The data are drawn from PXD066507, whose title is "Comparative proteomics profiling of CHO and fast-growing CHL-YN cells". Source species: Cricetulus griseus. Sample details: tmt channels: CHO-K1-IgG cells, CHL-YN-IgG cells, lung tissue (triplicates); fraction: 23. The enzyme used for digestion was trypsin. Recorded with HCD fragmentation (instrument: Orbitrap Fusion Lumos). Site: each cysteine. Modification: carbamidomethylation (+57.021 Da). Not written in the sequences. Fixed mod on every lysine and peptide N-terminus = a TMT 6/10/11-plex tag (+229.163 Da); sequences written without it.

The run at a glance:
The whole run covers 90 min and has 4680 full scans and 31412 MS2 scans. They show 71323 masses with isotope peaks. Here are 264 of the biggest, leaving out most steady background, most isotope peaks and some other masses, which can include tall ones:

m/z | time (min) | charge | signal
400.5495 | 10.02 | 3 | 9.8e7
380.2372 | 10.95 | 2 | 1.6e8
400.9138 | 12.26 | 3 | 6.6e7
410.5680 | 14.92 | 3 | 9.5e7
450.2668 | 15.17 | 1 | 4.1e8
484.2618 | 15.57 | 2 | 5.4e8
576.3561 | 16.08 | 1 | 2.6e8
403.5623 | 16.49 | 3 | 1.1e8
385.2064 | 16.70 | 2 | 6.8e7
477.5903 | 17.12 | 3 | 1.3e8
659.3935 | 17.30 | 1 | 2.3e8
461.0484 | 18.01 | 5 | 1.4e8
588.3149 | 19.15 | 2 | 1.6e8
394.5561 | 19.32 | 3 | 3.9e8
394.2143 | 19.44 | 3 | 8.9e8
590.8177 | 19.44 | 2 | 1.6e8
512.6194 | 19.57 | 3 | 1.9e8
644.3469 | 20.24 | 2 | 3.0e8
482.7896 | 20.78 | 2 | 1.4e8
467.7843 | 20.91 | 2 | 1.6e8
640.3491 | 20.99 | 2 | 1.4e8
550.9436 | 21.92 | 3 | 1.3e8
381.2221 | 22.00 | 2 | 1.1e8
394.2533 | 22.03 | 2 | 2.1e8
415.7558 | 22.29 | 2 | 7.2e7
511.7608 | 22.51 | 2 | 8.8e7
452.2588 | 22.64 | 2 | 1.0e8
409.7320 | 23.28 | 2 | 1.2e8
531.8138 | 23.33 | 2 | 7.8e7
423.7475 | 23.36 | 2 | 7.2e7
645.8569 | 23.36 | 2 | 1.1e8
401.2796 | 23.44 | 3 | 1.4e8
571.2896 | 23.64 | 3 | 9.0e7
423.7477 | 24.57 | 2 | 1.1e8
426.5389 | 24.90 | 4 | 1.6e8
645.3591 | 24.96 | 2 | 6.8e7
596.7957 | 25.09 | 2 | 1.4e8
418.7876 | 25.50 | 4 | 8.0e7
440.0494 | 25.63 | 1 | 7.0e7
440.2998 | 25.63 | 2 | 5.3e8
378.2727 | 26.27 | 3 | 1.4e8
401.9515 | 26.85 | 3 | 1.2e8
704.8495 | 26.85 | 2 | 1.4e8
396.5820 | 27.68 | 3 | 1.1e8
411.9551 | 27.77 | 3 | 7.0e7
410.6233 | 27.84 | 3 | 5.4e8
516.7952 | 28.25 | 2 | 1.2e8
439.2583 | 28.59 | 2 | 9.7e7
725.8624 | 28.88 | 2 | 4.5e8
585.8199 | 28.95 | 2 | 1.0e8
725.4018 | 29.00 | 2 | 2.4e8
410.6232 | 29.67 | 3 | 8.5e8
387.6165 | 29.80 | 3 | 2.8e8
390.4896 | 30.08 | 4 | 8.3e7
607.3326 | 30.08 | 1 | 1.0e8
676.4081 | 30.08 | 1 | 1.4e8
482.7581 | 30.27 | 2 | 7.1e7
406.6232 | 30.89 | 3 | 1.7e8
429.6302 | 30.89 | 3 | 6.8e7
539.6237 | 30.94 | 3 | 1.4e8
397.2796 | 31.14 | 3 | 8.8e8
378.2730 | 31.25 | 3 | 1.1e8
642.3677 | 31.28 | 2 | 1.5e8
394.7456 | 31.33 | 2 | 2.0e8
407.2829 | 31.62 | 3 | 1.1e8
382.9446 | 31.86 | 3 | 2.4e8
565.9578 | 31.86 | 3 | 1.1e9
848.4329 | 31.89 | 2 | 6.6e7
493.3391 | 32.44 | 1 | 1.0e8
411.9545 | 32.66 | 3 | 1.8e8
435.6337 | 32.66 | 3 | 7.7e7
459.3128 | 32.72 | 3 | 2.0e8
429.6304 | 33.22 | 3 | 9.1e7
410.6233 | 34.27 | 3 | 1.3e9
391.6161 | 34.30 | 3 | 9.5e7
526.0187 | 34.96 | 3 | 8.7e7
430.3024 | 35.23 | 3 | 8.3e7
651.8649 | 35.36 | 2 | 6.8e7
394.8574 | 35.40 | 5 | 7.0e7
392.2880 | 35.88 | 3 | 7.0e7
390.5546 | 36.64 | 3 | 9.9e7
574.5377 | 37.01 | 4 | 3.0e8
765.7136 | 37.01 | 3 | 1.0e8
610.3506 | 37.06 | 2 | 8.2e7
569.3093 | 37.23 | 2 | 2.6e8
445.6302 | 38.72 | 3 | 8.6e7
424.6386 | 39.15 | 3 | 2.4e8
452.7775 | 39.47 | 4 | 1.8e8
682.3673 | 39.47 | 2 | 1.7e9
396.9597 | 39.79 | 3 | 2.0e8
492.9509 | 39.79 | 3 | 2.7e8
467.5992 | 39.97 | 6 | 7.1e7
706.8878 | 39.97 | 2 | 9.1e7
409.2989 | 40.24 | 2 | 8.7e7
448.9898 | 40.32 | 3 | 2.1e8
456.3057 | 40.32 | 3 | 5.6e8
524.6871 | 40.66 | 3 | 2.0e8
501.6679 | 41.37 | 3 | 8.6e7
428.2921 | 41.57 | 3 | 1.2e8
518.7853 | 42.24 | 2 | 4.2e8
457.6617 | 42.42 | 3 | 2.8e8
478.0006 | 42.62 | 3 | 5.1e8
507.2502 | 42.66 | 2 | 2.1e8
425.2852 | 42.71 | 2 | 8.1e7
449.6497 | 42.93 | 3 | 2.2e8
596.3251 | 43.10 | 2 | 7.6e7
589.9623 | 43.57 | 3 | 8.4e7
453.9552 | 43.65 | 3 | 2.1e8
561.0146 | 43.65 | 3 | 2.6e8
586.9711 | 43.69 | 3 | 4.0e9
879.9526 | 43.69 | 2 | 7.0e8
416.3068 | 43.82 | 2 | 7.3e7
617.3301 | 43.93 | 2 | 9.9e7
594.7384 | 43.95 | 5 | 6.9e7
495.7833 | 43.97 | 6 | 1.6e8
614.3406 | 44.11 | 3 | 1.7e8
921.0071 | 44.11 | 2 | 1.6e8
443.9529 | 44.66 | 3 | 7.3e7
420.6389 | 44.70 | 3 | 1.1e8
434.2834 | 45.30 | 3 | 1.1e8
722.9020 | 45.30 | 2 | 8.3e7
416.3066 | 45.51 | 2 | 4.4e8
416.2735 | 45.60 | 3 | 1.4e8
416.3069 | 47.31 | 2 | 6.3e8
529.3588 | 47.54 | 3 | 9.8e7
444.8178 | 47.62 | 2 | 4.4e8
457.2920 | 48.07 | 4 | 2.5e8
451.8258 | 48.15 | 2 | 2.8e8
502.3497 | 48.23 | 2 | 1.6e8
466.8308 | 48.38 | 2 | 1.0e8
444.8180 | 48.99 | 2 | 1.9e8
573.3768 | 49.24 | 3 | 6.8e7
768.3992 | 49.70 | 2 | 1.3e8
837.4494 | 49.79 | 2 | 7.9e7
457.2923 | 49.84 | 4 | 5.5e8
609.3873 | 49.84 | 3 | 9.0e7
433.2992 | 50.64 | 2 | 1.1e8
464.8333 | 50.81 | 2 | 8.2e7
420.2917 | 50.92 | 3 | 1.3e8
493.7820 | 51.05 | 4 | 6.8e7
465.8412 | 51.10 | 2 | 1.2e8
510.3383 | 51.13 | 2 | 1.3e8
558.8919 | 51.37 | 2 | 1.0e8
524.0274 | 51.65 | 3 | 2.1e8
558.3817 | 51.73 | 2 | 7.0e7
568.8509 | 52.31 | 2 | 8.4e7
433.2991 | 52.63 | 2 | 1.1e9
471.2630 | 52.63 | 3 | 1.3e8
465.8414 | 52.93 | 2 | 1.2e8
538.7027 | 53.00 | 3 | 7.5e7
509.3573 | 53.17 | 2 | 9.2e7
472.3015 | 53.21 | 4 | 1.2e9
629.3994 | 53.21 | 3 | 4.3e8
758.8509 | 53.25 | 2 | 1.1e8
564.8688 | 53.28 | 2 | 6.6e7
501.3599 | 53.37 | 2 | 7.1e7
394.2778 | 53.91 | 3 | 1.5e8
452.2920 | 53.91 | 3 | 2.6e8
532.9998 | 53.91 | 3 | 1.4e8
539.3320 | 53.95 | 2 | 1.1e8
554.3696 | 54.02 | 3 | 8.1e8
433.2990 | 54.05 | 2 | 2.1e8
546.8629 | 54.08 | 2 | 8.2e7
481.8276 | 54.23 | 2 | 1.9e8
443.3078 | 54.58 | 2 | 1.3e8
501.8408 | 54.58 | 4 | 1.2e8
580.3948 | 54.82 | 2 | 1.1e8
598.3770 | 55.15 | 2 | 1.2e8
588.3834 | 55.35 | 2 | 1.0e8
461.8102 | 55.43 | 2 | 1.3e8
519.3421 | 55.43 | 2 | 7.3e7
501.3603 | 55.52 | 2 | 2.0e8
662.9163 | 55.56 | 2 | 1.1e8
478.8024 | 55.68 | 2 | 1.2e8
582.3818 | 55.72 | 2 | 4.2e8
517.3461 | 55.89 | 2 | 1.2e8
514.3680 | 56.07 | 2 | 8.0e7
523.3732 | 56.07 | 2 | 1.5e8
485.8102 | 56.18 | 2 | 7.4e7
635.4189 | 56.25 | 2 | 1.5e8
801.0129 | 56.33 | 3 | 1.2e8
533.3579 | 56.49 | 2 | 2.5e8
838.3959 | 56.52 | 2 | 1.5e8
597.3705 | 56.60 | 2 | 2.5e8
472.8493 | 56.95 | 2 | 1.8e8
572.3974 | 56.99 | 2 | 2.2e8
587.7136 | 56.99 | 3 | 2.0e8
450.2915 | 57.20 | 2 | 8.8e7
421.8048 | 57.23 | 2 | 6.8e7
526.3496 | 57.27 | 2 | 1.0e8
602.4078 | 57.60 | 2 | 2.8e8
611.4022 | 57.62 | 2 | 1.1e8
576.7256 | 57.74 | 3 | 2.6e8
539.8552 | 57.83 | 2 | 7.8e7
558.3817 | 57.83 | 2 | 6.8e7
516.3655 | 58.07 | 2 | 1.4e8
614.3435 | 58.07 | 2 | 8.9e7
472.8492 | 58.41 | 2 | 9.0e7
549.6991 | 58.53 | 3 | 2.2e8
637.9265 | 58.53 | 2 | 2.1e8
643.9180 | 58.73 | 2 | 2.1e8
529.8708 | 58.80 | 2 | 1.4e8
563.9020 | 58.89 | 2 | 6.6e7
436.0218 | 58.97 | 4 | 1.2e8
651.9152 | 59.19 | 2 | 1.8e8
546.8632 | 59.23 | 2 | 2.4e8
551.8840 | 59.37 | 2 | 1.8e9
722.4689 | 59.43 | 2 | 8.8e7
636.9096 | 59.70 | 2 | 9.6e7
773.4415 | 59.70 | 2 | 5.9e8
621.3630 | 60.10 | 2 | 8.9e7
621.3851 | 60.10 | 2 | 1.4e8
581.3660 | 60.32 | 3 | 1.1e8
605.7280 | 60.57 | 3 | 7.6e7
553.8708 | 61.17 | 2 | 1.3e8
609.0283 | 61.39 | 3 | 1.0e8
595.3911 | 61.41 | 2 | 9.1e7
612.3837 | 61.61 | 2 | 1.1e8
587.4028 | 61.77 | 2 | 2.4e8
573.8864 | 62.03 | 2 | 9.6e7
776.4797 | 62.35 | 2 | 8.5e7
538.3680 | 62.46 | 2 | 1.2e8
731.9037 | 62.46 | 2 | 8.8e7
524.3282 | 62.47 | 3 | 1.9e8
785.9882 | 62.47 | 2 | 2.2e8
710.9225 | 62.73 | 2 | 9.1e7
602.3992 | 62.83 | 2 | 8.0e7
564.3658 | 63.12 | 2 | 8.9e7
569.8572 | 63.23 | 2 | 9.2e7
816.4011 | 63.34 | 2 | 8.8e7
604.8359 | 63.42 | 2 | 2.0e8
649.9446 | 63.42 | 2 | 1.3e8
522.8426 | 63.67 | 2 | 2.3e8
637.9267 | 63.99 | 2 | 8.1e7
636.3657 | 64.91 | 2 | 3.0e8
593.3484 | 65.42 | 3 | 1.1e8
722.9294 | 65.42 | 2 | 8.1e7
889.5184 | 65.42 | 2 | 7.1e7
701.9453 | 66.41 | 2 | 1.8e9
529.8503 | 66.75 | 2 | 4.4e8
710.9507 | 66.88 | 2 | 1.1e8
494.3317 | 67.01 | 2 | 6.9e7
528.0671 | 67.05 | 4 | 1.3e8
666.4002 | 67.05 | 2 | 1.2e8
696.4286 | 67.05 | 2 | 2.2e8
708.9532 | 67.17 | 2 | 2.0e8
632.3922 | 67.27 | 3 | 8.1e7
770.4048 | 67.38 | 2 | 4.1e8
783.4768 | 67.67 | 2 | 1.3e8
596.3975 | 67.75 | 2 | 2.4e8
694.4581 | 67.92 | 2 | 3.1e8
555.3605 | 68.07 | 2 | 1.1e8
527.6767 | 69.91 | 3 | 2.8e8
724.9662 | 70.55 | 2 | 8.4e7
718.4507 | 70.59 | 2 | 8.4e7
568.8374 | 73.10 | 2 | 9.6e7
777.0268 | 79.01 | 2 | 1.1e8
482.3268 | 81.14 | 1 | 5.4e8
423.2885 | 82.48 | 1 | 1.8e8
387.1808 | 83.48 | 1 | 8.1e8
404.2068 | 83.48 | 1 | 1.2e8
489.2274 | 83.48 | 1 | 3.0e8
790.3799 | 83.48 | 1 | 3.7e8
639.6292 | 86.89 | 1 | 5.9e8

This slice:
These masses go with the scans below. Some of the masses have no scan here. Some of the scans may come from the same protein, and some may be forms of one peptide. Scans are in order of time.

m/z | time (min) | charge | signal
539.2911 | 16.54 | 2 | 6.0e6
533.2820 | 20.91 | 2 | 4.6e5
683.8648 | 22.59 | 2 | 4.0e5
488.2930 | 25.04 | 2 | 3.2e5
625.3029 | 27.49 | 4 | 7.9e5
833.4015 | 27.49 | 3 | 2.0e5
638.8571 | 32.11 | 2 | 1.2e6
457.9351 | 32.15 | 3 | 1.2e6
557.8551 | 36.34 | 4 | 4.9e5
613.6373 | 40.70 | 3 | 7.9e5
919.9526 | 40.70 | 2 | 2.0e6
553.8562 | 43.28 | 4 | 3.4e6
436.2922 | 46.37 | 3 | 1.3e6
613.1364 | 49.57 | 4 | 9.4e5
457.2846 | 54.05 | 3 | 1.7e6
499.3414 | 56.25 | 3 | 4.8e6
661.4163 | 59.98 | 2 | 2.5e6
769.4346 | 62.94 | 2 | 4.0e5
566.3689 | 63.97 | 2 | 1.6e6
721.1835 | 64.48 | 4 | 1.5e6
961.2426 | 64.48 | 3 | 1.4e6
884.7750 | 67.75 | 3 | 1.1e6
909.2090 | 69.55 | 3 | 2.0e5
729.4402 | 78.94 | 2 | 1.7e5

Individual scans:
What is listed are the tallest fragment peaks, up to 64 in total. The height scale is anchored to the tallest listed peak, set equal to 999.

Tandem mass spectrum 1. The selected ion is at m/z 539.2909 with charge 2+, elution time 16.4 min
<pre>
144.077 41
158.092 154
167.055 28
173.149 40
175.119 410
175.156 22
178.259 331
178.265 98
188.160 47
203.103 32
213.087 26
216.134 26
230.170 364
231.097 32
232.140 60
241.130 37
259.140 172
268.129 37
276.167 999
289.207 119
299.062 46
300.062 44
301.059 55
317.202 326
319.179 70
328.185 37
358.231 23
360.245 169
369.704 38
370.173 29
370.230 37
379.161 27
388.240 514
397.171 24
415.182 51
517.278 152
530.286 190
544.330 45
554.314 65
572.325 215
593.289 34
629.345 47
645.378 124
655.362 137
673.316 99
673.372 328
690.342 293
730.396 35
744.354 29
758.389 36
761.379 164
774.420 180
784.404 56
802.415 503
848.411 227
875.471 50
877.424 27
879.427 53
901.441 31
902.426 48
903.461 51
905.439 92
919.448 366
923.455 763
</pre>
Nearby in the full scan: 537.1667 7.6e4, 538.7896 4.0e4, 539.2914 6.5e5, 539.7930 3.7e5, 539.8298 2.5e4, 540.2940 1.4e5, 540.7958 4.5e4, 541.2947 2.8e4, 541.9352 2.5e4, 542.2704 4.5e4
What each peak is: 175.119: y1 +R | 276.167: y2 +T | 593.289: y5 +STE | 690.342: y6 +P | 761.379: y7 +A | 317.202: b1 +S | 388.240: b2 +A | 572.325: b4 +PS | 673.372: b5 +T | 802.415: b6 +E | 903.461: b7 +T | 158.092: y1-NH3 | 259.140: y2-NH3 | 673.316: y6-NH3 | 744.354: y7-NH3 | 370.230: b2-H2O | 554.314: b4-H2O | 655.362: b5-H2O | 784.404: b6-H2O | 289.207: a1 | 360.245: a2 | 544.330: a4 | 645.378: a5 | 774.420: a6 | 875.471: a7 | 530.286: precursor-H2O(2+) | 203.103: TE-CO internal | 213.087: TE-H2O internal | 231.097: TE internal | 415.182: PSTE internal | 230.170: whole tag
Assignment: SAPSTETR - confident
Protein: Bromodomain adjacent to zinc finger domain protein 1A (H671_5g14938, A0A061I383)

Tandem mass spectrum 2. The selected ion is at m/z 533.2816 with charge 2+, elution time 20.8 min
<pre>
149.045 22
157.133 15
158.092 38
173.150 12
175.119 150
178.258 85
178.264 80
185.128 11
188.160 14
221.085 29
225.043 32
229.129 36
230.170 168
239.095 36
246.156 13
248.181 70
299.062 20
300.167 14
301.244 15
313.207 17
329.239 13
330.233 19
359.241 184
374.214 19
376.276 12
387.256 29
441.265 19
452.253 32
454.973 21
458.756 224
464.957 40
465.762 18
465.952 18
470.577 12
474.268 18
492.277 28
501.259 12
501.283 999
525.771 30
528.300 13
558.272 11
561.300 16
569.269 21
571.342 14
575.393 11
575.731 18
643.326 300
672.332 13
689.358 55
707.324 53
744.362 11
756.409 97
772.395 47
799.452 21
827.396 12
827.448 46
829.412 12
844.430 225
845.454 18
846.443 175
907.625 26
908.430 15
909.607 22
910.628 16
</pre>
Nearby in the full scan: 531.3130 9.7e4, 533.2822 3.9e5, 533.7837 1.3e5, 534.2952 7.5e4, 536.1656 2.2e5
What each peak is: 175.119: y1 +R | 246.156: y2 +A | 359.241: y3 +L | 474.268: y4 +D | 561.300: y5 +S | 689.358: y6 +Q | 707.324: b4 | 158.092: y1-NH3 | 229.129: y2-NH3 | 672.332: y6-NH3 | 441.265: b2-CH4SO | 528.300: b3-CH4SO | 643.326: b4-CH4SO | 756.409: b5-CH4SO | 827.448: b6-CH4SO | 501.283: precursor-CH4SO(2+) | 230.170: whole tag
Assignment: M[Oxidation]QSDLAR - probable
Protein: Periplakin (Ppl, A0A8C2LVS3)

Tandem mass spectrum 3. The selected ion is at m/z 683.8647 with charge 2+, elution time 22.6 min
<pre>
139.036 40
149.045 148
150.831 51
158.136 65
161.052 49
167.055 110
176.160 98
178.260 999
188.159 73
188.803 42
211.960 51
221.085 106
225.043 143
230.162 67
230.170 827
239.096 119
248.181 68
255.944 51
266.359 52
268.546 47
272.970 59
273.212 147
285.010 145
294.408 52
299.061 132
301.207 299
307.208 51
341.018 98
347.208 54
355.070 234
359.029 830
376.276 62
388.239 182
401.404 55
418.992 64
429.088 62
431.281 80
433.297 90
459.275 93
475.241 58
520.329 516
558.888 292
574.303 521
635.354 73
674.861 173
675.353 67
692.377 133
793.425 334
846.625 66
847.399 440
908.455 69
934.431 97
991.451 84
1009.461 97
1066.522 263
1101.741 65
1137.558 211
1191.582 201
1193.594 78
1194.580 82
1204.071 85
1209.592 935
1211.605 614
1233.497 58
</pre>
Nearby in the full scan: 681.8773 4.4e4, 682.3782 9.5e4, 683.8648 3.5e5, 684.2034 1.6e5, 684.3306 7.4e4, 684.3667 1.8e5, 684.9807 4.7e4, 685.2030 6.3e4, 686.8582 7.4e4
What each peak is: 376.276: y1 +K | 433.297: y2 +G | 1066.522: y8 | 301.207: b1 +A | 388.239: b2 +S | 934.431: b7 | 991.451: b8 +G | 273.212: a1 | 674.861: precursor-H2O(2+) | 675.353: precursor-NH3(2+) | 230.170: whole tag
Assignment: ASSDDTQGK - unlikely
Protein: Kynurenine 3-monooxygenase (Kmo, A0A3L7HII5), if the peptide is right

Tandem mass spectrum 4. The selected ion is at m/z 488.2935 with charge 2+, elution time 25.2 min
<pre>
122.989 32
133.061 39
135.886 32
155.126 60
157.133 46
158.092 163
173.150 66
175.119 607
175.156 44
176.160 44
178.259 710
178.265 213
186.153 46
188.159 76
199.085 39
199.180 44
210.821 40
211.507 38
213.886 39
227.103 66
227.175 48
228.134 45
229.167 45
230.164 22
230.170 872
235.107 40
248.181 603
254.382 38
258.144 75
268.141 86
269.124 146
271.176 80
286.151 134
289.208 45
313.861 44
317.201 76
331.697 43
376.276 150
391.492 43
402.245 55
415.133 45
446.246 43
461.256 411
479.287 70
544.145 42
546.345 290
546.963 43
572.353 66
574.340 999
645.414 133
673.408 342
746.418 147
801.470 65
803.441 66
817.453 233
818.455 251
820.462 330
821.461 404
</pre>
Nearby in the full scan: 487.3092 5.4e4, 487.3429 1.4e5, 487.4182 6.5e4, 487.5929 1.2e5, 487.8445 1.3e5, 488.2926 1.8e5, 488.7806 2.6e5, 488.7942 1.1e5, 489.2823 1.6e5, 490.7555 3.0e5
What each peak is: 175.119: y1 +R | 402.245: y3 +VQ | 572.353: y5 +GL | 317.201: b1 +S | 461.256: b3 +SG | 574.340: b4 +L | 673.408: b5 +V | 801.470: b6 +Q | 158.092: y1-NH3 | 286.151: y2-NH3 | 289.208: a1 | 546.345: a4 | 645.414: a5 | 479.287: precursor-H2O(2+) | 258.144: SGL internal | 230.170: whole tag
Assignment: SSGLVQR - probable
Protein: Golgi phosphoprotein 3 (Golph3, A0A8C2LMU6)

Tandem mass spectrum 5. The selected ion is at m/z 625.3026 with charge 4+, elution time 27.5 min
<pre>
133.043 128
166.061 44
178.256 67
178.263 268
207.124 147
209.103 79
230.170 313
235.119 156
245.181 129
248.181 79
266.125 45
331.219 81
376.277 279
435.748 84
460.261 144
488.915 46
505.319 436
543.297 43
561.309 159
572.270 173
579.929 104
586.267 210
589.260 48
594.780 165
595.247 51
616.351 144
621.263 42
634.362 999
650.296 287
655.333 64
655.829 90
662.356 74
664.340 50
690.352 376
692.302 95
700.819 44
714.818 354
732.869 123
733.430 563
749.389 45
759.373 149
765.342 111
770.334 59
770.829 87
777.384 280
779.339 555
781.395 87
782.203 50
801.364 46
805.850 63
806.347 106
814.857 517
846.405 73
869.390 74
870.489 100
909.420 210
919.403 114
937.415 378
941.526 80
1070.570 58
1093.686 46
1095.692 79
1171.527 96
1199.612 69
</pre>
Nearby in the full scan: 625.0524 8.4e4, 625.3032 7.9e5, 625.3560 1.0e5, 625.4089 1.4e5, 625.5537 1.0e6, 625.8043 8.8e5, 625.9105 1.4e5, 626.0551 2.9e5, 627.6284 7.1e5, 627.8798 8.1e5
What each peak is: 376.277: y1 +K | 505.319: y2 +E | 634.362: y3 +E | 733.430: y4 +V | 870.489: y5 +H | 435.748: y5(2+) | 941.526: y6 +A | 1070.570: y7 +E | 1199.612: y8 +E | 664.340: y9(2+) +Q | 732.869: y10(2+) +H | 488.915: y10(3+) | 781.395: y11(2+) +P | 331.219: b1 +T | 460.261: b2 +E | 561.309: b3 +T | 690.352: b4 +E | 777.384: b5 +S | 937.415: b6 +C | 1171.527: b8 +PH | 586.267: b8(2+) | 650.296: b9(2+) +Q | 714.818: b10(2+) +E | 779.339: b11(2+) +E | 814.857: b12(2+) +A | 589.260: b13(3+) +H | 616.351: y3-H2O | 655.333: y9-H2O(2+) | 655.829: y9-NH3(2+) | 543.297: b3-H2O | 759.373: b5-H2O | 919.403: b6-H2O | 770.334: b11-H2O(2+) | 770.829: b11-NH3(2+) | 805.850: b12-H2O(2+) | 806.347: b12-NH3(2+) | 662.356: a4 | 749.389: a5 | 909.420: a6 | 207.124: PH-CO internal | 209.103: AH internal | 235.119: PH internal | 266.125: HQ internal | 621.263: PHQEE internal | 692.302: PHQEEA internal | 133.043: imm. C(cam) | 230.170: whole tag
Assignment: TETESCPHQEEAHVEEK - confident
Protein: Histone-lysine N-methyltransferase 2C (Kmt2c, A0A9J7JWM7)

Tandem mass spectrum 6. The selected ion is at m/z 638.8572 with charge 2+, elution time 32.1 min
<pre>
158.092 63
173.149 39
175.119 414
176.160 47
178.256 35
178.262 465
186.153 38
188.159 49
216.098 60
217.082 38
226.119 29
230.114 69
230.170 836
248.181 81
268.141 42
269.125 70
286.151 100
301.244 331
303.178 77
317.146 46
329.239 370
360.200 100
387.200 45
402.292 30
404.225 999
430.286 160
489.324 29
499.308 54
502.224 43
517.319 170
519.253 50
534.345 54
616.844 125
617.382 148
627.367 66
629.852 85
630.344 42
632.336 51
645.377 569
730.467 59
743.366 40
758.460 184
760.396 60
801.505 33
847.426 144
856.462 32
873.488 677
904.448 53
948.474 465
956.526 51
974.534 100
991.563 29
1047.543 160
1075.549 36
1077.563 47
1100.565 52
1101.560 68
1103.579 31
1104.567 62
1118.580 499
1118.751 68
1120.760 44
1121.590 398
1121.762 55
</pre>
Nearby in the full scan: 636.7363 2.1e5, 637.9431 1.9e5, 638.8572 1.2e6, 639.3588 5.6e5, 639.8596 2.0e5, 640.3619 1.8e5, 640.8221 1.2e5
What each peak is: 175.119: y1 +R | 303.178: y2 +Q | 404.225: y3 +T | 519.253: y4 +D | 632.336: y5 +I | 760.396: y6 +Q | 847.426: y7 +S | 948.474: y8 +T | 329.239: b1 +V | 430.286: b2 +T | 517.319: b3 +S | 645.377: b4 +Q | 758.460: b5 +I | 873.488: b6 +D | 974.534: b7 +T | 158.092: y1-NH3 | 286.151: y2-NH3 | 387.200: y3-NH3 | 502.224: y4-NH3 | 743.366: y6-NH3 | 499.308: b3-H2O | 627.367: b4-H2O | 856.462: b6-NH3 | 956.526: b7-H2O | 301.244: a1 | 402.292: a2 | 489.324: a3 | 617.382: a4 | 730.467: a5 | 629.852: precursor-H2O(2+) | 630.344: precursor-NH3(2+) | 216.098: SQ internal | 217.082: DT internal | 230.114: TQ internal | 317.146: TSQ internal | 230.170: whole tag
Assignment: VTSQIDTQR - confident
Protein: ethanolamine-phosphate cytidylyltransferase (H671_7g18351, A0A061I3B5)

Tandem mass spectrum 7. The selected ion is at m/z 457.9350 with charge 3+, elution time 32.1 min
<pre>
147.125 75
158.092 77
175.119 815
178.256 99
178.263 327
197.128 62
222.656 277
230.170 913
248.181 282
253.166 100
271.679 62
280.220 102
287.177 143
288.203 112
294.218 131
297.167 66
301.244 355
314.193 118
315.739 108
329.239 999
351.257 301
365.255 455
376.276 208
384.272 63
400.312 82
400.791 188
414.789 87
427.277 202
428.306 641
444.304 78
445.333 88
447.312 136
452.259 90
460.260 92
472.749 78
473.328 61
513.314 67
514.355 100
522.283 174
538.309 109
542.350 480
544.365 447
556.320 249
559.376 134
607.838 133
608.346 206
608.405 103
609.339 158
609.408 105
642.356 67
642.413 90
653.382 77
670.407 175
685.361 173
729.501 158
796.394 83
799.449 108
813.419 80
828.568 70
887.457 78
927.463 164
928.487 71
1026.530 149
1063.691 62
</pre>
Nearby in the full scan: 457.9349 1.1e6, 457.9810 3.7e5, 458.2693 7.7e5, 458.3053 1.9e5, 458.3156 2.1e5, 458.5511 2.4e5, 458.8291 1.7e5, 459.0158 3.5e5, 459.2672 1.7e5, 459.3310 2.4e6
What each peak is: 175.119: y1 +R | 444.304: y3 +LR | 222.656: y3(2+) | 287.177: y4(2+) +E | 472.749: y7(2+) +NQE | 522.283: y8(2+) +V | 329.239: b1 +V | 428.306: b2 +V | 542.350: b3 +N | 670.407: b4 +Q | 799.449: b5 +E | 928.487: b6 +E | 158.092: y1-NH3 | 314.193: y2-NH3 | 427.277: y3-NH3 | 556.320: y4-NH3 | 685.361: y5-NH3 | 813.419: y6-NH3 | 927.463: y7-NH3 | 1026.530: y8-NH3 | 653.382: b4-NH3 | 301.244: a1 | 400.312: a2 | 514.355: a3 | 642.413: a4 | 452.259: precursor-NH3(3+) | 230.170: whole tag
Assignment: VVNQEELRR - confident
Protein: Zinc finger protein 830 (Znf830, A0A8C2LH16)

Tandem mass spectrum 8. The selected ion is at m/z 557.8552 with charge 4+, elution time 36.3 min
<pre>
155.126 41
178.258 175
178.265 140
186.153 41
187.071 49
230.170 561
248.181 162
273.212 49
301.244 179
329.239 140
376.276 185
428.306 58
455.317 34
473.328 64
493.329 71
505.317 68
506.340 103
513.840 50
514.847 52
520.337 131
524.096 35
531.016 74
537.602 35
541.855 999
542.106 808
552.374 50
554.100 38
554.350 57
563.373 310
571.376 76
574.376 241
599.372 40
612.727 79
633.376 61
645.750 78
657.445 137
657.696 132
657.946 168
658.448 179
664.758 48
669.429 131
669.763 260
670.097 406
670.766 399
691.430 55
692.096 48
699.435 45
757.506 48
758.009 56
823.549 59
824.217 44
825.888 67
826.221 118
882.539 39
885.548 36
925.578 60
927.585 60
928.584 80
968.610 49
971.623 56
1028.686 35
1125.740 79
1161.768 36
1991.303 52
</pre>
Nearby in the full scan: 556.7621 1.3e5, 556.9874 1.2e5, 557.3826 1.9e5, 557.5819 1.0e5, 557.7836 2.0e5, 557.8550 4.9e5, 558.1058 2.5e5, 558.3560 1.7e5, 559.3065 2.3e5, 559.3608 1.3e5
What each peak is: 376.276: y1 +K | 574.376: y3 +PT | 1028.686: y5 +PK | 514.847: y5(2+) | 1125.740: y6 +P | 563.373: y6(2+) | 329.239: b1 +V | 428.306: b2 +V | 599.372: b4 +GN | 301.244: a1 | 571.376: a4 | 541.855: precursor-CH4SO(4+) | 230.170: whole tag | 542.106: precursor-CH4SO(4+) M+1
Assignment: VVGNM[Oxidation]KPPKPTK - confident
Protein: Transcriptional repressor CTCF (Ctcf, G3HZM6)

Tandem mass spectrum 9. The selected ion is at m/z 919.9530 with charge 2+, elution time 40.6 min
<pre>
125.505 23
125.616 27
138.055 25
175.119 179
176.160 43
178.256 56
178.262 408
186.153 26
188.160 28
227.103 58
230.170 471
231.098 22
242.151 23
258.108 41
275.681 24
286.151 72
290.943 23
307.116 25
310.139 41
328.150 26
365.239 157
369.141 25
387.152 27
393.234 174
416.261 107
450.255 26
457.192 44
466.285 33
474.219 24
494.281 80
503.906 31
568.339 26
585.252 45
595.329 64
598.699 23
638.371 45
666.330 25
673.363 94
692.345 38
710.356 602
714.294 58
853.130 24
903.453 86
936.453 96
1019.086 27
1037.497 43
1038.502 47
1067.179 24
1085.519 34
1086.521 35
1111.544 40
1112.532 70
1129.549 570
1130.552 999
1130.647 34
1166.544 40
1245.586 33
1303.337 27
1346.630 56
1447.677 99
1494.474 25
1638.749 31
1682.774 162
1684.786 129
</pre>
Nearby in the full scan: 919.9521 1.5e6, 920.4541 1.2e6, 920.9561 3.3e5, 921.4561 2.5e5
What each peak is: 175.119: y1 +R | 416.261: y3 +LQ | 673.363: y5 +QE | 903.453: y7 +TE | 1129.549: y9 +PE | 393.234: b1 +Y | 494.281: b2 +T | 595.329: b3 +T | 710.356: b4 +D | 936.453: b6 +PE | 1037.497: b7 +T | 1166.544: b8 +E | 286.151: y2-NH3 | 1111.544: y9-H2O | 1112.532: y9-NH3 | 692.345: b4-H2O | 365.239: a1 | 466.285: a2 | 227.103: PE internal | 231.098: ET internal | 242.151: LQ internal | 258.108: EQ internal | 310.139: PET-H2O internal | 328.150: PET internal | 369.141: EQE-H2O internal | 387.152: EQE internal | 457.192: PETE internal | 585.252: PETEQ internal | 714.294: PETEQE internal | 230.170: whole tag | 1038.502: b7 M+1
Assignment: YTTDPETEQELQR - confident
Protein: Periplakin (Ppl, A0A8C2LVS3)

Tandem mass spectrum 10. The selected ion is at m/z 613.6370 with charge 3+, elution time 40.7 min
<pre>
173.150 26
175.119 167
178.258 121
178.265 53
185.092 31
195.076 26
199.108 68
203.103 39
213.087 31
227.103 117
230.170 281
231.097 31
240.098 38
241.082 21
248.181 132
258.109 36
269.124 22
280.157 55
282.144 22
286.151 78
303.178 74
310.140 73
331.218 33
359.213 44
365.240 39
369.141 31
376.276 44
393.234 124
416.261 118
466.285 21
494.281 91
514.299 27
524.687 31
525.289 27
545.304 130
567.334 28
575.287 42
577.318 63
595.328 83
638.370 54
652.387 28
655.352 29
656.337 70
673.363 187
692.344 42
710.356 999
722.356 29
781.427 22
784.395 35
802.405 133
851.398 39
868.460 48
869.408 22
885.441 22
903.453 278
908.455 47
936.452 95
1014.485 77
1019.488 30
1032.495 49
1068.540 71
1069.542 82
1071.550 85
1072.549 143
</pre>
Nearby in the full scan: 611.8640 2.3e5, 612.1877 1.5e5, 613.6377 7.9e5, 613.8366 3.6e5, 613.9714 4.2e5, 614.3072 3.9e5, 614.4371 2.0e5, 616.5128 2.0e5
Same neutral mass as scan 9, in a different charge state and at about the same time. Shared peaks include scan 9's b2, b3, b4, b6, y1, y3, y5 and y7.
What each peak is: 175.119: y1 +R | 303.178: y2 +Q | 416.261: y3 +L | 545.304: y4 +E | 673.363: y5 +Q | 802.405: y6 +E | 903.453: y7 +T | 1032.495: y8 +E | 393.234: b1 +Y | 494.281: b2 +T | 595.328: b3 +T | 710.356: b4 +D | 936.452: b6 +PE | 286.151: y2-NH3 | 655.352: y5-H2O | 656.337: y5-NH3 | 784.395: y6-H2O | 885.441: y7-H2O | 1014.485: y8-H2O | 577.318: b3-H2O | 692.344: b4-H2O | 1019.488: b7-H2O | 365.240: a1 | 466.285: a2 | 567.334: a3 | 908.455: a6 | 185.092: DP-CO internal | 199.108: PE-CO internal | 203.103: TT internal | 213.087: DP internal | 227.103: PE internal | 231.097: ET internal | 240.098: EQ-H2O internal | 258.109: EQ internal | 230.170: whole tag
Assignment: YTTDPETEQELQR - confident
Protein: Periplakin (Ppl, A0A8C2LVS3)

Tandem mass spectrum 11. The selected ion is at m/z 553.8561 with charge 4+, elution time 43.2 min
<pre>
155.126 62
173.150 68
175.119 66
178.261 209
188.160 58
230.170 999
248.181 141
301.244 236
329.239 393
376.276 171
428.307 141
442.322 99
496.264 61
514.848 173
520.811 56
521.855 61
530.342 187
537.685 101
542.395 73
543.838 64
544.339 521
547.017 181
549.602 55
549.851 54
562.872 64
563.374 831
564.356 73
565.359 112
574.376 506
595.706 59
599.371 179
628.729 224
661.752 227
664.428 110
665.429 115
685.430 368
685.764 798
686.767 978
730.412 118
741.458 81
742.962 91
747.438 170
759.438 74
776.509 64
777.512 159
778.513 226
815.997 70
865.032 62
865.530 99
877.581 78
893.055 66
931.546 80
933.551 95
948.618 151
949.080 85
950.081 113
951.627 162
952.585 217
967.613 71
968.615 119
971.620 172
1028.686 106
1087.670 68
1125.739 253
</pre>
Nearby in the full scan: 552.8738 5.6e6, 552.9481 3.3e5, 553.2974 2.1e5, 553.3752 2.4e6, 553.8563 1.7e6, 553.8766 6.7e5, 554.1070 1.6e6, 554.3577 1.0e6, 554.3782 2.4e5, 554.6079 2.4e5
Relative to scan 8, this peptide measures about 16.00 Da lighter. Recurring here: that scan's b2, b4, y1, y3, y5, y5(2+), y6 and y6(2+).
What each peak is: 376.276: y1 +K | 574.376: y3 +PT | 1028.686: y5 +PK | 514.848: y5(2+) | 1125.739: y6 +P | 563.374: y6(2+) | 893.055: y10(2+) | 595.706: y10(3+) | 628.729: y11(3+) +V | 329.239: b1 +V | 428.307: b2 +V | 599.371: b4 +GN | 730.412: b5 +M | 1087.670: b6 +K | 544.339: b6(2+) | 547.017: b9(3+) +PPK | 301.244: a1 | 549.602: precursor-NH3(4+) | 230.170: whole tag | 549.851: precursor-NH3(4+) M+1
Assignment: VVGNMKPPKPTK - confident
Protein: Transcriptional repressor CTCF (Ctcf, G3HZM6)

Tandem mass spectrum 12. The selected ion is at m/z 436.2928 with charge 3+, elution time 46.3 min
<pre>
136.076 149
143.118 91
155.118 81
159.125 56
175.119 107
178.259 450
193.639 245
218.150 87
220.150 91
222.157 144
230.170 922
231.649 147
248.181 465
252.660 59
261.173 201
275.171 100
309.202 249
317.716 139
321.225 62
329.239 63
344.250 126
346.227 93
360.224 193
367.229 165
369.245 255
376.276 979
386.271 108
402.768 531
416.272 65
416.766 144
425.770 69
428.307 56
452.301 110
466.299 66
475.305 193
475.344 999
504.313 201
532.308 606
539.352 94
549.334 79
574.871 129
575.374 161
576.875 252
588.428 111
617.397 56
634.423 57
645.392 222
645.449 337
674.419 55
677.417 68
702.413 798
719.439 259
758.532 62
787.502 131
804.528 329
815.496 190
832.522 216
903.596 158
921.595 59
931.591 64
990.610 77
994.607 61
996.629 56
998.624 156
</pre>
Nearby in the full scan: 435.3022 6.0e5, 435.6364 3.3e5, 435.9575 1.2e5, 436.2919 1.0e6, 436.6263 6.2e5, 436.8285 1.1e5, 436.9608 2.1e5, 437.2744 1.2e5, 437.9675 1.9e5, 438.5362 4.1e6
What each peak is: 376.276: y1 +K | 475.344: y2 +V | 588.428: y3 +I | 645.449: y4 +G | 758.532: y5 +I | 921.595: y6 +Y | 386.271: b1 +R | 193.639: b1(2+) | 549.334: b2 +Y | 275.171: b2(2+) | 719.439: b4 +IG | 360.224: b4(2+) | 832.522: b5 +I | 416.766: b5(2+) | 931.591: b6 +V | 466.299: b6(2+) | 532.308: b2-NH3 | 645.392: b3-NH3 | 702.413: b4-NH3 | 815.496: b5-NH3 | 634.423: a3 | 804.528: a5 | 903.596: a6 | 136.076: imm. Y | 230.170: whole tag
Assignment: RYIGIVK - confident
Protein: Heterogeneous nuclear ribonucleoprotein F (Hnrnpf, A0A8C2M9S5)

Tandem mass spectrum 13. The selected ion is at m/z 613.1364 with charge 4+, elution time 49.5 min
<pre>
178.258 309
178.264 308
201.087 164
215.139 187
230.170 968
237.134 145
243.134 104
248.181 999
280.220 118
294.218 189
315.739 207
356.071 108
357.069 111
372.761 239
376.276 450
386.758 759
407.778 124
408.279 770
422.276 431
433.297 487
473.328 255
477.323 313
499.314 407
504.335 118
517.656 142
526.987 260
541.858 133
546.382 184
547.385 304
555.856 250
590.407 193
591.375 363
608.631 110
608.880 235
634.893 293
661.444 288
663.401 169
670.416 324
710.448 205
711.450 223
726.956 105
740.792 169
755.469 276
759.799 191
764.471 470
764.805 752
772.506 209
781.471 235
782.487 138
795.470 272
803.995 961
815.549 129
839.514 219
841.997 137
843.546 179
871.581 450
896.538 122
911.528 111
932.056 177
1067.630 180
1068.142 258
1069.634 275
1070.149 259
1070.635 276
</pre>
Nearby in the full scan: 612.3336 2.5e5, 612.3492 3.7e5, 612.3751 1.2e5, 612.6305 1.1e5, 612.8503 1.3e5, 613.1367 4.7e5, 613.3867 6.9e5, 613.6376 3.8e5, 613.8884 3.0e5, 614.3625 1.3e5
What each peak is: 376.276: y1 +K | 477.323: y2 +T | 590.407: y3 +L | 661.444: y4 +A | 871.581: y6 +PL | 670.416: y11(2+) | 726.956: y12(2+) +L | 755.469: y13(2+) +G | 803.995: y14(2+) +P | 839.514: y15(2+) +A | 896.538: y16(2+) +N | 932.056: y17(2+) +A | 294.218: b1(2+) +K | 772.506: b3 +AN | 386.758: b3(2+) | 843.546: b4 +A | 422.276: b4(2+) | 499.314: b6(2+) +PG | 555.856: b7(2+) +L | 591.375: b8(2+) +A | 634.893: b9(2+) +S | 663.401: b10(2+) +G | 526.987: b12(3+) +PR | 781.471: b12-NH3(2+) | 815.549: a4 | 608.631: precursor-H2O(4+) | 608.880: precursor-NH3(4+) | 215.139: LT internal | 230.170: whole tag
Assignment: KANAPGLASGPRPLALTK - confident
Protein: Formylglycine-generating enzyme (Sumf1, A0A8C2LT72)

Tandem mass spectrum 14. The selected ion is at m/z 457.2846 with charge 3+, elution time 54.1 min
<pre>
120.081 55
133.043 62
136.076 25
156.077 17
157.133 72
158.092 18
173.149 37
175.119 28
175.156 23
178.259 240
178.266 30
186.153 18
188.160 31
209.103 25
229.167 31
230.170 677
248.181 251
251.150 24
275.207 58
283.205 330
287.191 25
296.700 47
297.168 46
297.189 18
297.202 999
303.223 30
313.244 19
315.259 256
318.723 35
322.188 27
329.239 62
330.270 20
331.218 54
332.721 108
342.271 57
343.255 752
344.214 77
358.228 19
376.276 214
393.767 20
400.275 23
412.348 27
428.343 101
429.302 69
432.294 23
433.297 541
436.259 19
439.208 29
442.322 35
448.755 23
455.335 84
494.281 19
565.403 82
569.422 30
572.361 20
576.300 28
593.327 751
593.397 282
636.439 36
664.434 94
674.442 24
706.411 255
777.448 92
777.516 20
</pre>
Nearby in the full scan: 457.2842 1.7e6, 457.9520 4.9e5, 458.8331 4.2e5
What each peak is: 376.276: y1 +K | 433.297: y2 +G | 593.327: y3 +C | 297.168: y3(2+) | 706.411: y4 +L | 777.448: y5 +A | 343.255: b1 +I | 593.397: b3 +LH | 297.202: b3(2+) | 664.434: b4 +A | 332.721: b4(2+) | 777.516: b5 +L | 576.300: y3-NH3 | 315.259: a1 | 428.343: a2 | 565.403: a3 | 636.439: a4 | 209.103: HA internal | 251.150: LH internal | 322.188: LHA internal | 133.043: imm. C(cam) | 230.170: whole tag
Assignment: ILHALCGK - confident
Protein: Bromodomain adjacent to zinc finger domain protein 1A (H671_5g14938, A0A061I383)

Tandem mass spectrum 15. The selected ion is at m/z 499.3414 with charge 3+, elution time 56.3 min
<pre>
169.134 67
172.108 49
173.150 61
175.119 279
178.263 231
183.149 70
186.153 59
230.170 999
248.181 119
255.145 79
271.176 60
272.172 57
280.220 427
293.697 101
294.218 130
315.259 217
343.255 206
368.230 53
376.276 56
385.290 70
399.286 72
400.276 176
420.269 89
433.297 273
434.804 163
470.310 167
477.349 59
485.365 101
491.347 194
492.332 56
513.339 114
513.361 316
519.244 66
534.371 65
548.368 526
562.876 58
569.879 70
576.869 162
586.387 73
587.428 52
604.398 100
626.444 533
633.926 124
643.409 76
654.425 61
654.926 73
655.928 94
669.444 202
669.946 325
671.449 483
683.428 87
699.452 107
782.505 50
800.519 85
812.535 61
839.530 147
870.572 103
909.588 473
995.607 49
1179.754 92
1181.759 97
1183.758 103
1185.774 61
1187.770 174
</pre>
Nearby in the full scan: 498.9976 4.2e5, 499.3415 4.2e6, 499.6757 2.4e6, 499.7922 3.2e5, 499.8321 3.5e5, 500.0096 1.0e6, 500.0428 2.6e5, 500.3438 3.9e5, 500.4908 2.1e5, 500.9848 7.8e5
What each peak is: 175.119: y1 +R | 699.452: y6 | 812.535: y7 +I | 909.588: y8 +P | 587.428: b1 +K | 294.218: b1(2+) | 399.286: b3(2+) +PI | 434.804: b4(2+) +A | 491.347: b5(2+) +L | 548.368: b6(2+) +N | 271.176: y2-NH3 | 230.170: whole tag
Assignment: KPIALNIIR - confident
Protein: Bromodomain adjacent to zinc finger domain protein 1A (H671_5g14938, A0A061I383)

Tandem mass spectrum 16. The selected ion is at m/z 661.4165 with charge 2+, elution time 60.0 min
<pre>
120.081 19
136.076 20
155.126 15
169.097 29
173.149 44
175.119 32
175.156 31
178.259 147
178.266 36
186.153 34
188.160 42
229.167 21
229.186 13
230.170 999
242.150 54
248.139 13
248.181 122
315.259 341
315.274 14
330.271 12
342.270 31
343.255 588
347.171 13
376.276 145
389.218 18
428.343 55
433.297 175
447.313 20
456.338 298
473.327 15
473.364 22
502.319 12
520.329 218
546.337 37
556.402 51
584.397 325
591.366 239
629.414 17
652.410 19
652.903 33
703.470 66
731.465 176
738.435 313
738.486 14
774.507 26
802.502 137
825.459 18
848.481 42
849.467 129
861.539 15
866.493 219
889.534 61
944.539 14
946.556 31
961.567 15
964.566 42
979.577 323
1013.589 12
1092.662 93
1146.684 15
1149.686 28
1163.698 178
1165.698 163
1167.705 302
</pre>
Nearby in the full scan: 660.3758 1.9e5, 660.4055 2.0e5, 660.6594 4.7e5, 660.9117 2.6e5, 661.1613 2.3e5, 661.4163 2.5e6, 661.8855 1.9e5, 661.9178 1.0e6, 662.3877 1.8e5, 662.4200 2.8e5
What each peak is: 376.276: y1 +K | 433.297: y2 +G | 520.329: y3 +S | 591.366: y4 +A | 738.435: y5 +F | 866.493: y6 +Q | 979.577: y7 +I | 343.255: b1 +I | 456.338: b2 +I | 584.397: b3 +Q | 731.465: b4 +F | 802.502: b5 +A | 889.534: b6 +S | 946.556: b7 +G | 502.319: y3-H2O | 848.481: y6-H2O | 849.467: y6-NH3 | 961.567: y7-H2O | 315.259: a1 | 428.343: a2 | 556.402: a3 | 703.470: a4 | 774.507: a5 | 861.539: a6 | 652.410: precursor-H2O(2+) | 652.903: precursor-NH3(2+) | 242.150: IQ internal | 347.171: QFA internal | 389.218: IQF internal | 120.081: imm. F | 230.170: whole tag
Assignment: IIQFASGK - confident
Protein: ethanolamine-phosphate cytidylyltransferase (H671_7g18351, A0A061I3B5)

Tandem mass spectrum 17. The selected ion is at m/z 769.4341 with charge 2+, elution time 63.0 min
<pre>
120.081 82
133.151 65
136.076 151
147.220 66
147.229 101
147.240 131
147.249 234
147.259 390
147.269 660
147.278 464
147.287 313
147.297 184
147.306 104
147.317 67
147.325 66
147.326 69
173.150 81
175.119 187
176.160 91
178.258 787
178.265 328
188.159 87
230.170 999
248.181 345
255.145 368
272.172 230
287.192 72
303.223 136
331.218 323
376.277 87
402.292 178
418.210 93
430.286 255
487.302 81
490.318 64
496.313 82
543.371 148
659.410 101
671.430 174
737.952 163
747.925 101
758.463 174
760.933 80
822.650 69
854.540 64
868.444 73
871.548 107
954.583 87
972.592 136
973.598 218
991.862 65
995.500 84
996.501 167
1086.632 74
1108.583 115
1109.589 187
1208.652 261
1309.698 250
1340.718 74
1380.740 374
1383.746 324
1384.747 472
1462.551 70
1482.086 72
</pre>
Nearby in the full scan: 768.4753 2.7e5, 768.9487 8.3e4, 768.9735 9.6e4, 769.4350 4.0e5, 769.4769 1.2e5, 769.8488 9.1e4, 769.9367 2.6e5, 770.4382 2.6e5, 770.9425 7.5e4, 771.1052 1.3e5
What each peak is: 175.119: y1 +R | 272.172: y2 +P | 995.500: y8 | 1108.583: y9 +I | 331.218: b1 +T | 430.286: b2 +V | 543.371: b3 +I | 671.430: b4 +Q | 758.463: b5 +S | 871.548: b6 +L | 972.592: b7 +T | 255.145: y2-NH3 | 418.210: y3-NH3 | 954.583: b7-H2O | 303.223: a1 | 402.292: a2 | 136.076: imm. Y | 230.170: whole tag
Assignment: TVIQSLTMYPR - confident
Protein: Symplekin (Sympk, A0A9J7JRV5)

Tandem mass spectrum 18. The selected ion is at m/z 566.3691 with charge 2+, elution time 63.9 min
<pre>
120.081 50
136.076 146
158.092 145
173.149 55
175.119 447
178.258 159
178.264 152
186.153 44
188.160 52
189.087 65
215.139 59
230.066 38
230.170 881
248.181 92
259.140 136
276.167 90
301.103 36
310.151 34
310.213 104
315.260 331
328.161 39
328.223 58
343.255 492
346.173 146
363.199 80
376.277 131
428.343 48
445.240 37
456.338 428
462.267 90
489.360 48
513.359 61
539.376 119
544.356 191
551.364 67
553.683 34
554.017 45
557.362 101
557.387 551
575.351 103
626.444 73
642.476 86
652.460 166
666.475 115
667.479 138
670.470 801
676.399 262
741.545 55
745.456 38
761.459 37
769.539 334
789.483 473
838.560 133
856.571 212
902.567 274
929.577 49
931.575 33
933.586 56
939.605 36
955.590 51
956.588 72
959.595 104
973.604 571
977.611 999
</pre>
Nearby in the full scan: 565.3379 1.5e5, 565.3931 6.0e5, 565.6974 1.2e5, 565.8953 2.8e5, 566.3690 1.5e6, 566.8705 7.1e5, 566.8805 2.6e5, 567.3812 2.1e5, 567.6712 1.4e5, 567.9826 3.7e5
What each peak is: 175.119: y1 +R | 276.167: y2 +T | 363.199: y3 +S | 462.267: y4 +V | 575.351: y5 +L | 676.399: y6 +T | 789.483: y7 +L | 343.255: b1 +L | 456.338: b2 +L | 557.387: b3 +T | 670.470: b4 +L | 769.539: b5 +V | 856.571: b6 +S | 158.092: y1-NH3 | 259.140: y2-NH3 | 346.173: y3-NH3 | 445.240: y4-NH3 | 539.376: b3-H2O | 652.460: b4-H2O | 838.560: b6-H2O | 939.605: b7-H2O | 315.260: a1 | 428.343: a2 | 642.476: a4 | 741.545: a5 | 557.362: precursor-H2O(2+) | 189.087: ST internal | 215.139: LT internal | 310.213: LTL-H2O internal | 328.223: LTL internal | 230.170: whole tag
Assignment: LLTLVSTR - confident
Protein: Bromodomain adjacent to zinc finger domain protein 1A (H671_5g14938, A0A061I383)

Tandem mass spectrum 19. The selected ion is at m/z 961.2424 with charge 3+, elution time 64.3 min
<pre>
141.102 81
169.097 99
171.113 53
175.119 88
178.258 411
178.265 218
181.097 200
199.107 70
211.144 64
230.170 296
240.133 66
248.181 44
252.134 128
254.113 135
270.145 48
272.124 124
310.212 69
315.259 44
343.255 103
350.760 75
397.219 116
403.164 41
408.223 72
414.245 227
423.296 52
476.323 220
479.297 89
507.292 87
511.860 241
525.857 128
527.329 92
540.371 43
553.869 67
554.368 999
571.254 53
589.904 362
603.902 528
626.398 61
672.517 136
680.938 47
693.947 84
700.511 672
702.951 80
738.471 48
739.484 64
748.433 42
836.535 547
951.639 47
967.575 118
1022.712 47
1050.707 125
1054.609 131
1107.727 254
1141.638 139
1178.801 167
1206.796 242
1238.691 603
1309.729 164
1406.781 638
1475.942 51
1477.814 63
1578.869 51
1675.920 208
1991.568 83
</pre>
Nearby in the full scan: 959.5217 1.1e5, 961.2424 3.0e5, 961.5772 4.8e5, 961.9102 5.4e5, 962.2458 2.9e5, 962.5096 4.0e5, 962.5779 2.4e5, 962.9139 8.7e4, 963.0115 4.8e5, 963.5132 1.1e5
What each peak is: 175.119: y1 +R | 414.245: y4 +PAA | 527.329: y5 +L | 626.398: y6 +V | 739.484: y7 +L | 836.535: y8 +P | 967.575: y9 +M | 1054.609: y10 +S | 1141.638: y11 +S | 1238.691: y12 +P | 1309.729: y13 +A | 1406.781: y14 +P | 1477.814: y15 +A | 1578.869: y16 +T | 1675.920: y17 +P | 343.255: b1 +L | 700.511: b2 +K | 350.760: b2(2+) | 951.639: b5 +PPG | 476.323: b5(2+) | 1050.707: b6 +V | 525.857: b6(2+) | 1107.727: b7 +G | 554.368: b7(2+) | 1206.796: b8 +V | 603.902: b8(2+) | 702.951: b10(2+) +PT | 1475.942: b11 +A | 738.471: b11(2+) | 397.219: y4-NH3 | 693.947: b10-H2O(2+) | 315.259: a1 | 672.517: a2 | 1022.712: a6 | 1178.801: a8 | 141.102: AP-CO internal | 169.097: AP internal | 171.113: PT-CO internal | 181.097: PT-H2O internal | 199.107: PT internal | 211.144: PL internal | 240.133: APA internal | 252.134: PPG internal | 254.113: PSS-H2O internal | 270.145: PTA internal | 272.124: PSS internal | 310.212: PLV internal | 403.164: PSSM internal | 408.223: PPGVG internal | 423.296: PLVL internal | 507.292: PPGVGV internal | 571.254: PAPSSM internal | 230.170: whole tag
Assignment: LKPPGVGVPTAPAPSSMPLVLPAAR - confident
Protein: Symplekin (Sympk, A0A9J7JRV5)

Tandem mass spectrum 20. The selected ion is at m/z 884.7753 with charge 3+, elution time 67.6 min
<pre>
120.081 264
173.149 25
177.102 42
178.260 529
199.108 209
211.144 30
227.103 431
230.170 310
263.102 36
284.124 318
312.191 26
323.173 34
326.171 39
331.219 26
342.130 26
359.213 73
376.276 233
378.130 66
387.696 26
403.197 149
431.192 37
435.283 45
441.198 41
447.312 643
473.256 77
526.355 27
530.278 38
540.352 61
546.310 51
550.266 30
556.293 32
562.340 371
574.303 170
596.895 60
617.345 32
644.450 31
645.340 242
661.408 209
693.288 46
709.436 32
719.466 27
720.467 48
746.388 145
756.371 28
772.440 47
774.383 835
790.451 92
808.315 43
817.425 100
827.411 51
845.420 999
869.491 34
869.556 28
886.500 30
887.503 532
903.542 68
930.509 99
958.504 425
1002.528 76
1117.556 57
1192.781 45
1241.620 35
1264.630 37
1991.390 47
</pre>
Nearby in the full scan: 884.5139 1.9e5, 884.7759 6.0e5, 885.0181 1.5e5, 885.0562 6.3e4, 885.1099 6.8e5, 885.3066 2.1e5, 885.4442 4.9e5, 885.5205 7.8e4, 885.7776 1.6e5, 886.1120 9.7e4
What each peak is: 376.276: y1 +K | 447.312: y2 +A | 562.340: y3 +D | 661.408: y4 +V | 790.451: y5 +E | 887.503: y6 +P | 1002.528: y7 +D | 1117.556: y8 +D | 1264.630: y9 +F | 359.213: b1 +E | 473.256: b2 +N | 574.303: b3 +T | 645.340: b4 +A | 774.383: b5 +E | 845.420: b6 +A | 958.504: b7 +L | 1241.620: b10 +PEG | 772.440: y5-H2O | 869.491: y6-H2O | 556.293: b3-H2O | 756.371: b5-H2O | 827.411: b6-H2O | 331.219: a1 | 546.310: a3 | 617.345: a4 | 746.388: a5 | 817.425: a6 | 930.509: a7 | 199.108: PE-CO internal | 211.144: LP internal | 227.103: PE internal | 263.102: FD internal | 284.124: PEG internal | 326.171: PEV internal | 342.130: DPE internal | 378.130: FDD internal | 431.192: PEGF internal | 441.198: DPEV internal | 693.288: PEGFFD internal | 120.081: imm. F | 230.170: whole tag
Assignment: ENTAEALPEGFFDDPEVDAK - confident
Protein: Zinc finger protein 830 (Znf830, A0A8C2LH16)

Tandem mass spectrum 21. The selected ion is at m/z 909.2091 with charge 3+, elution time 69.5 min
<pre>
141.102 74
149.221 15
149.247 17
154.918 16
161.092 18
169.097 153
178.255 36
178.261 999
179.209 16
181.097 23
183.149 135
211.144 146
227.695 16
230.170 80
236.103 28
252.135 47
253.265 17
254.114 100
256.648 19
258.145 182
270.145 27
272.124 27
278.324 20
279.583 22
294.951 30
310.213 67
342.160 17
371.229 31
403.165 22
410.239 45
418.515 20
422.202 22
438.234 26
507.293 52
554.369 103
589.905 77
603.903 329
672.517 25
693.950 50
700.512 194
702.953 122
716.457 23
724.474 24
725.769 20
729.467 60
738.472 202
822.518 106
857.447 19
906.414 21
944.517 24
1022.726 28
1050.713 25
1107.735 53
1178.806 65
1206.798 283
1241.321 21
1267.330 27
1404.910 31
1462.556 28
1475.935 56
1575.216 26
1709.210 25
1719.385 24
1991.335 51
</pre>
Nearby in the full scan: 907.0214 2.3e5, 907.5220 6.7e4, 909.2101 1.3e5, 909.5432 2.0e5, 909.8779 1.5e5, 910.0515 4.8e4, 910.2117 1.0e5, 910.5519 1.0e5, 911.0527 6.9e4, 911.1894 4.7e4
Compared with scan 19, this peptide measures about 156.10 Da lighter. Recurring here: scan 19's b6, b7, b7(2+), b8, b8(2+), b10(2+), b11 and b11(2+). Shifted by that mass: scan 19's y4 to 258.145 (y3 here), y5 to 371.229 (y4 here).
What each peak is: 161.092: y2 +AA | 258.145: y3 +P | 371.229: y4 +L | 700.512: b2 +LK | 1050.713: b6 | 1107.735: b7 +G | 554.369: b7(2+) | 1206.798: b8 +V | 603.903: b8(2+) | 1404.910: b10 +PT | 702.953: b10(2+) | 1475.935: b11 +A | 738.472: b11(2+) | 822.518: b13(2+) +PA | 693.950: b10-H2O(2+) | 729.467: b11-H2O(2+) | 672.517: a2 | 1178.806: a8 | 252.135: PPG internal | 254.114: PSS-H2O internal | 270.145: PTA internal | 272.124: PSS internal | 310.213: PLV internal | 403.165: PSSM internal | 410.239: PGVGV internal | 438.234: PTAPA internal | 507.293: PPGVGV internal | 230.170: whole tag
Assignment: LKPPGVGVPTAPAPSSMPLVLPAA - probable
Protein: Symplekin (Sympk, A0A9J7JRV5)

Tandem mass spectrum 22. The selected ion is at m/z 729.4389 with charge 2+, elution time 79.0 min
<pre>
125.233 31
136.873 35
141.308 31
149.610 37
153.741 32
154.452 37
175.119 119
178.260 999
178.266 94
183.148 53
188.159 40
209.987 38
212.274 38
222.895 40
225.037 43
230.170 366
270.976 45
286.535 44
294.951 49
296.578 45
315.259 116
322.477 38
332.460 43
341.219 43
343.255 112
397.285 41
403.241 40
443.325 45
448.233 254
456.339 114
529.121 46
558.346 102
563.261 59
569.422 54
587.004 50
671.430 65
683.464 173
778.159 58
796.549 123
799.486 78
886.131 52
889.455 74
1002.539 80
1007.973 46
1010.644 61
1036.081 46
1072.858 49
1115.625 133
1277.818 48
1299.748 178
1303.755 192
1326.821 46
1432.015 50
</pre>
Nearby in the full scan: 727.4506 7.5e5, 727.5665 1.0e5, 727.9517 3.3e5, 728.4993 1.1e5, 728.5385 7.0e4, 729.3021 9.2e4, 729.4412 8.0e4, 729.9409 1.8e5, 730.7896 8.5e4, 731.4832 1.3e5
What each peak is: 175.119: y1 +R | 448.233: y3 +CI | 563.261: y4 +D | 889.455: y7 +NLV | 1002.539: y8 +L | 1115.625: y9 +L | 343.255: b1 +L | 456.339: b2 +L | 569.422: b3 +L | 683.464: b4 +N | 796.549: b5 +L | 1010.644: b7 +VD | 315.259: a1 | 341.219: LLN internal | 230.170: whole tag
Assignment: LLLNLVDCIR - confident
Protein: Transformation/transcription domain-associated protein (A0A8C2M7X8)

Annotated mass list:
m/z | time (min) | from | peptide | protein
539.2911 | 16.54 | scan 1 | SAPSTETR | Bromodomain adjacent to zinc finger domain protein 1A (A0A061I383)
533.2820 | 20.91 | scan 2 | M[Oxidation]QSDLAR | Ppl
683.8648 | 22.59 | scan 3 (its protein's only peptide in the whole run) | ASSDDTQGK (only a guess) | Kmo, if the peptide is right (rests on one peptide)
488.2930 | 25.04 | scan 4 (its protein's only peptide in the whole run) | SSGLVQR | Golph3 (rests on one peptide)
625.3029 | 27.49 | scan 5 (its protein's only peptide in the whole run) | TETESCPHQEEAHVEEK | Kmt2c (rests on one peptide)
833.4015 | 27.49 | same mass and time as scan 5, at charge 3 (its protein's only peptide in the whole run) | TETESCPHQEEAHVEEK | Kmt2c (rests on one peptide)
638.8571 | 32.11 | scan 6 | VTSQIDTQR | ethanolamine-phosphate cytidylyltransferase (A0A061I3B5)
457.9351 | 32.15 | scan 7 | VVNQEELRR | Znf830
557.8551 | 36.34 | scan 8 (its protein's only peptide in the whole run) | VVGNM[Oxidation]KPPKPTK | Ctcf (rests on one peptide)
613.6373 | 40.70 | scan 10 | YTTDPETEQELQR | Ppl
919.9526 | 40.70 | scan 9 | YTTDPETEQELQR | Ppl
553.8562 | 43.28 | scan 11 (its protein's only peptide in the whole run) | VVGNMKPPKPTK | Ctcf (rests on one peptide)
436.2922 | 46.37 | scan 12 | RYIGIVK | Hnrnpf
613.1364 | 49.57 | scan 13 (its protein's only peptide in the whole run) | KANAPGLASGPRPLALTK | Sumf1 (rests on one peptide)
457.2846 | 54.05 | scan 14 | ILHALCGK | Bromodomain adjacent to zinc finger domain protein 1A (A0A061I383)
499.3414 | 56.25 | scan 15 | KPIALNIIR | Bromodomain adjacent to zinc finger domain protein 1A (A0A061I383)
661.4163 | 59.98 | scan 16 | IIQFASGK | ethanolamine-phosphate cytidylyltransferase (A0A061I3B5)
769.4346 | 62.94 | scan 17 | TVIQSLTMYPR | Sympk
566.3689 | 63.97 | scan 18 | LLTLVSTR | Bromodomain adjacent to zinc finger domain protein 1A (A0A061I383)
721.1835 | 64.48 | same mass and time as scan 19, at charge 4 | LKPPGVGVPTAPAPSSMPLVLPAAR | Sympk
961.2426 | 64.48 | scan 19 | LKPPGVGVPTAPAPSSMPLVLPAAR | Sympk
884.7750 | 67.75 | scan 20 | ENTAEALPEGFFDDPEVDAK | Znf830
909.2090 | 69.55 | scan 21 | LKPPGVGVPTAPAPSSMPLVLPAA | Sympk
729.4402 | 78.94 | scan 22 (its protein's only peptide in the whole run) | LLLNLVDCIR | Transformation/transcription domain-associated protein (A0A8C2M7X8) (rests on one peptide)

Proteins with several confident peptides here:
- Scans 1, 14, 15 and 18: 4 peptides of Bromodomain adjacent to zinc finger domain protein 1A (H671_5g14938, A0A061I383). These scans cover residues 934-949, 1635-1642 and 1787-1795 of its 2044 residues.
- Scans 2, 9 and 10: 2 peptides of Periplakin (Ppl, A0A8C2LVS3). These scans cover residues 52-58 and 1238-1250 of its 1756 residues.
- Scans 6 and 16: 2 peptides of ethanolamine-phosphate cytidylyltransferase (H671_7g18351, A0A061I3B5). These scans cover residues 471-478 and 746-754 of its 821 residues.
- Scans 7 and 20: 2 peptides of Zinc finger protein 830 (Znf830, A0A8C2LH16). These scans cover residues 15-23 and 237-256 of its 369 residues.
- Scans 17, 19 and 21: 3 peptides of Symplekin (Sympk, A0A9J7JRV5). These scans cover residues 1013-1023 and 1175-1199 of its 1295 residues.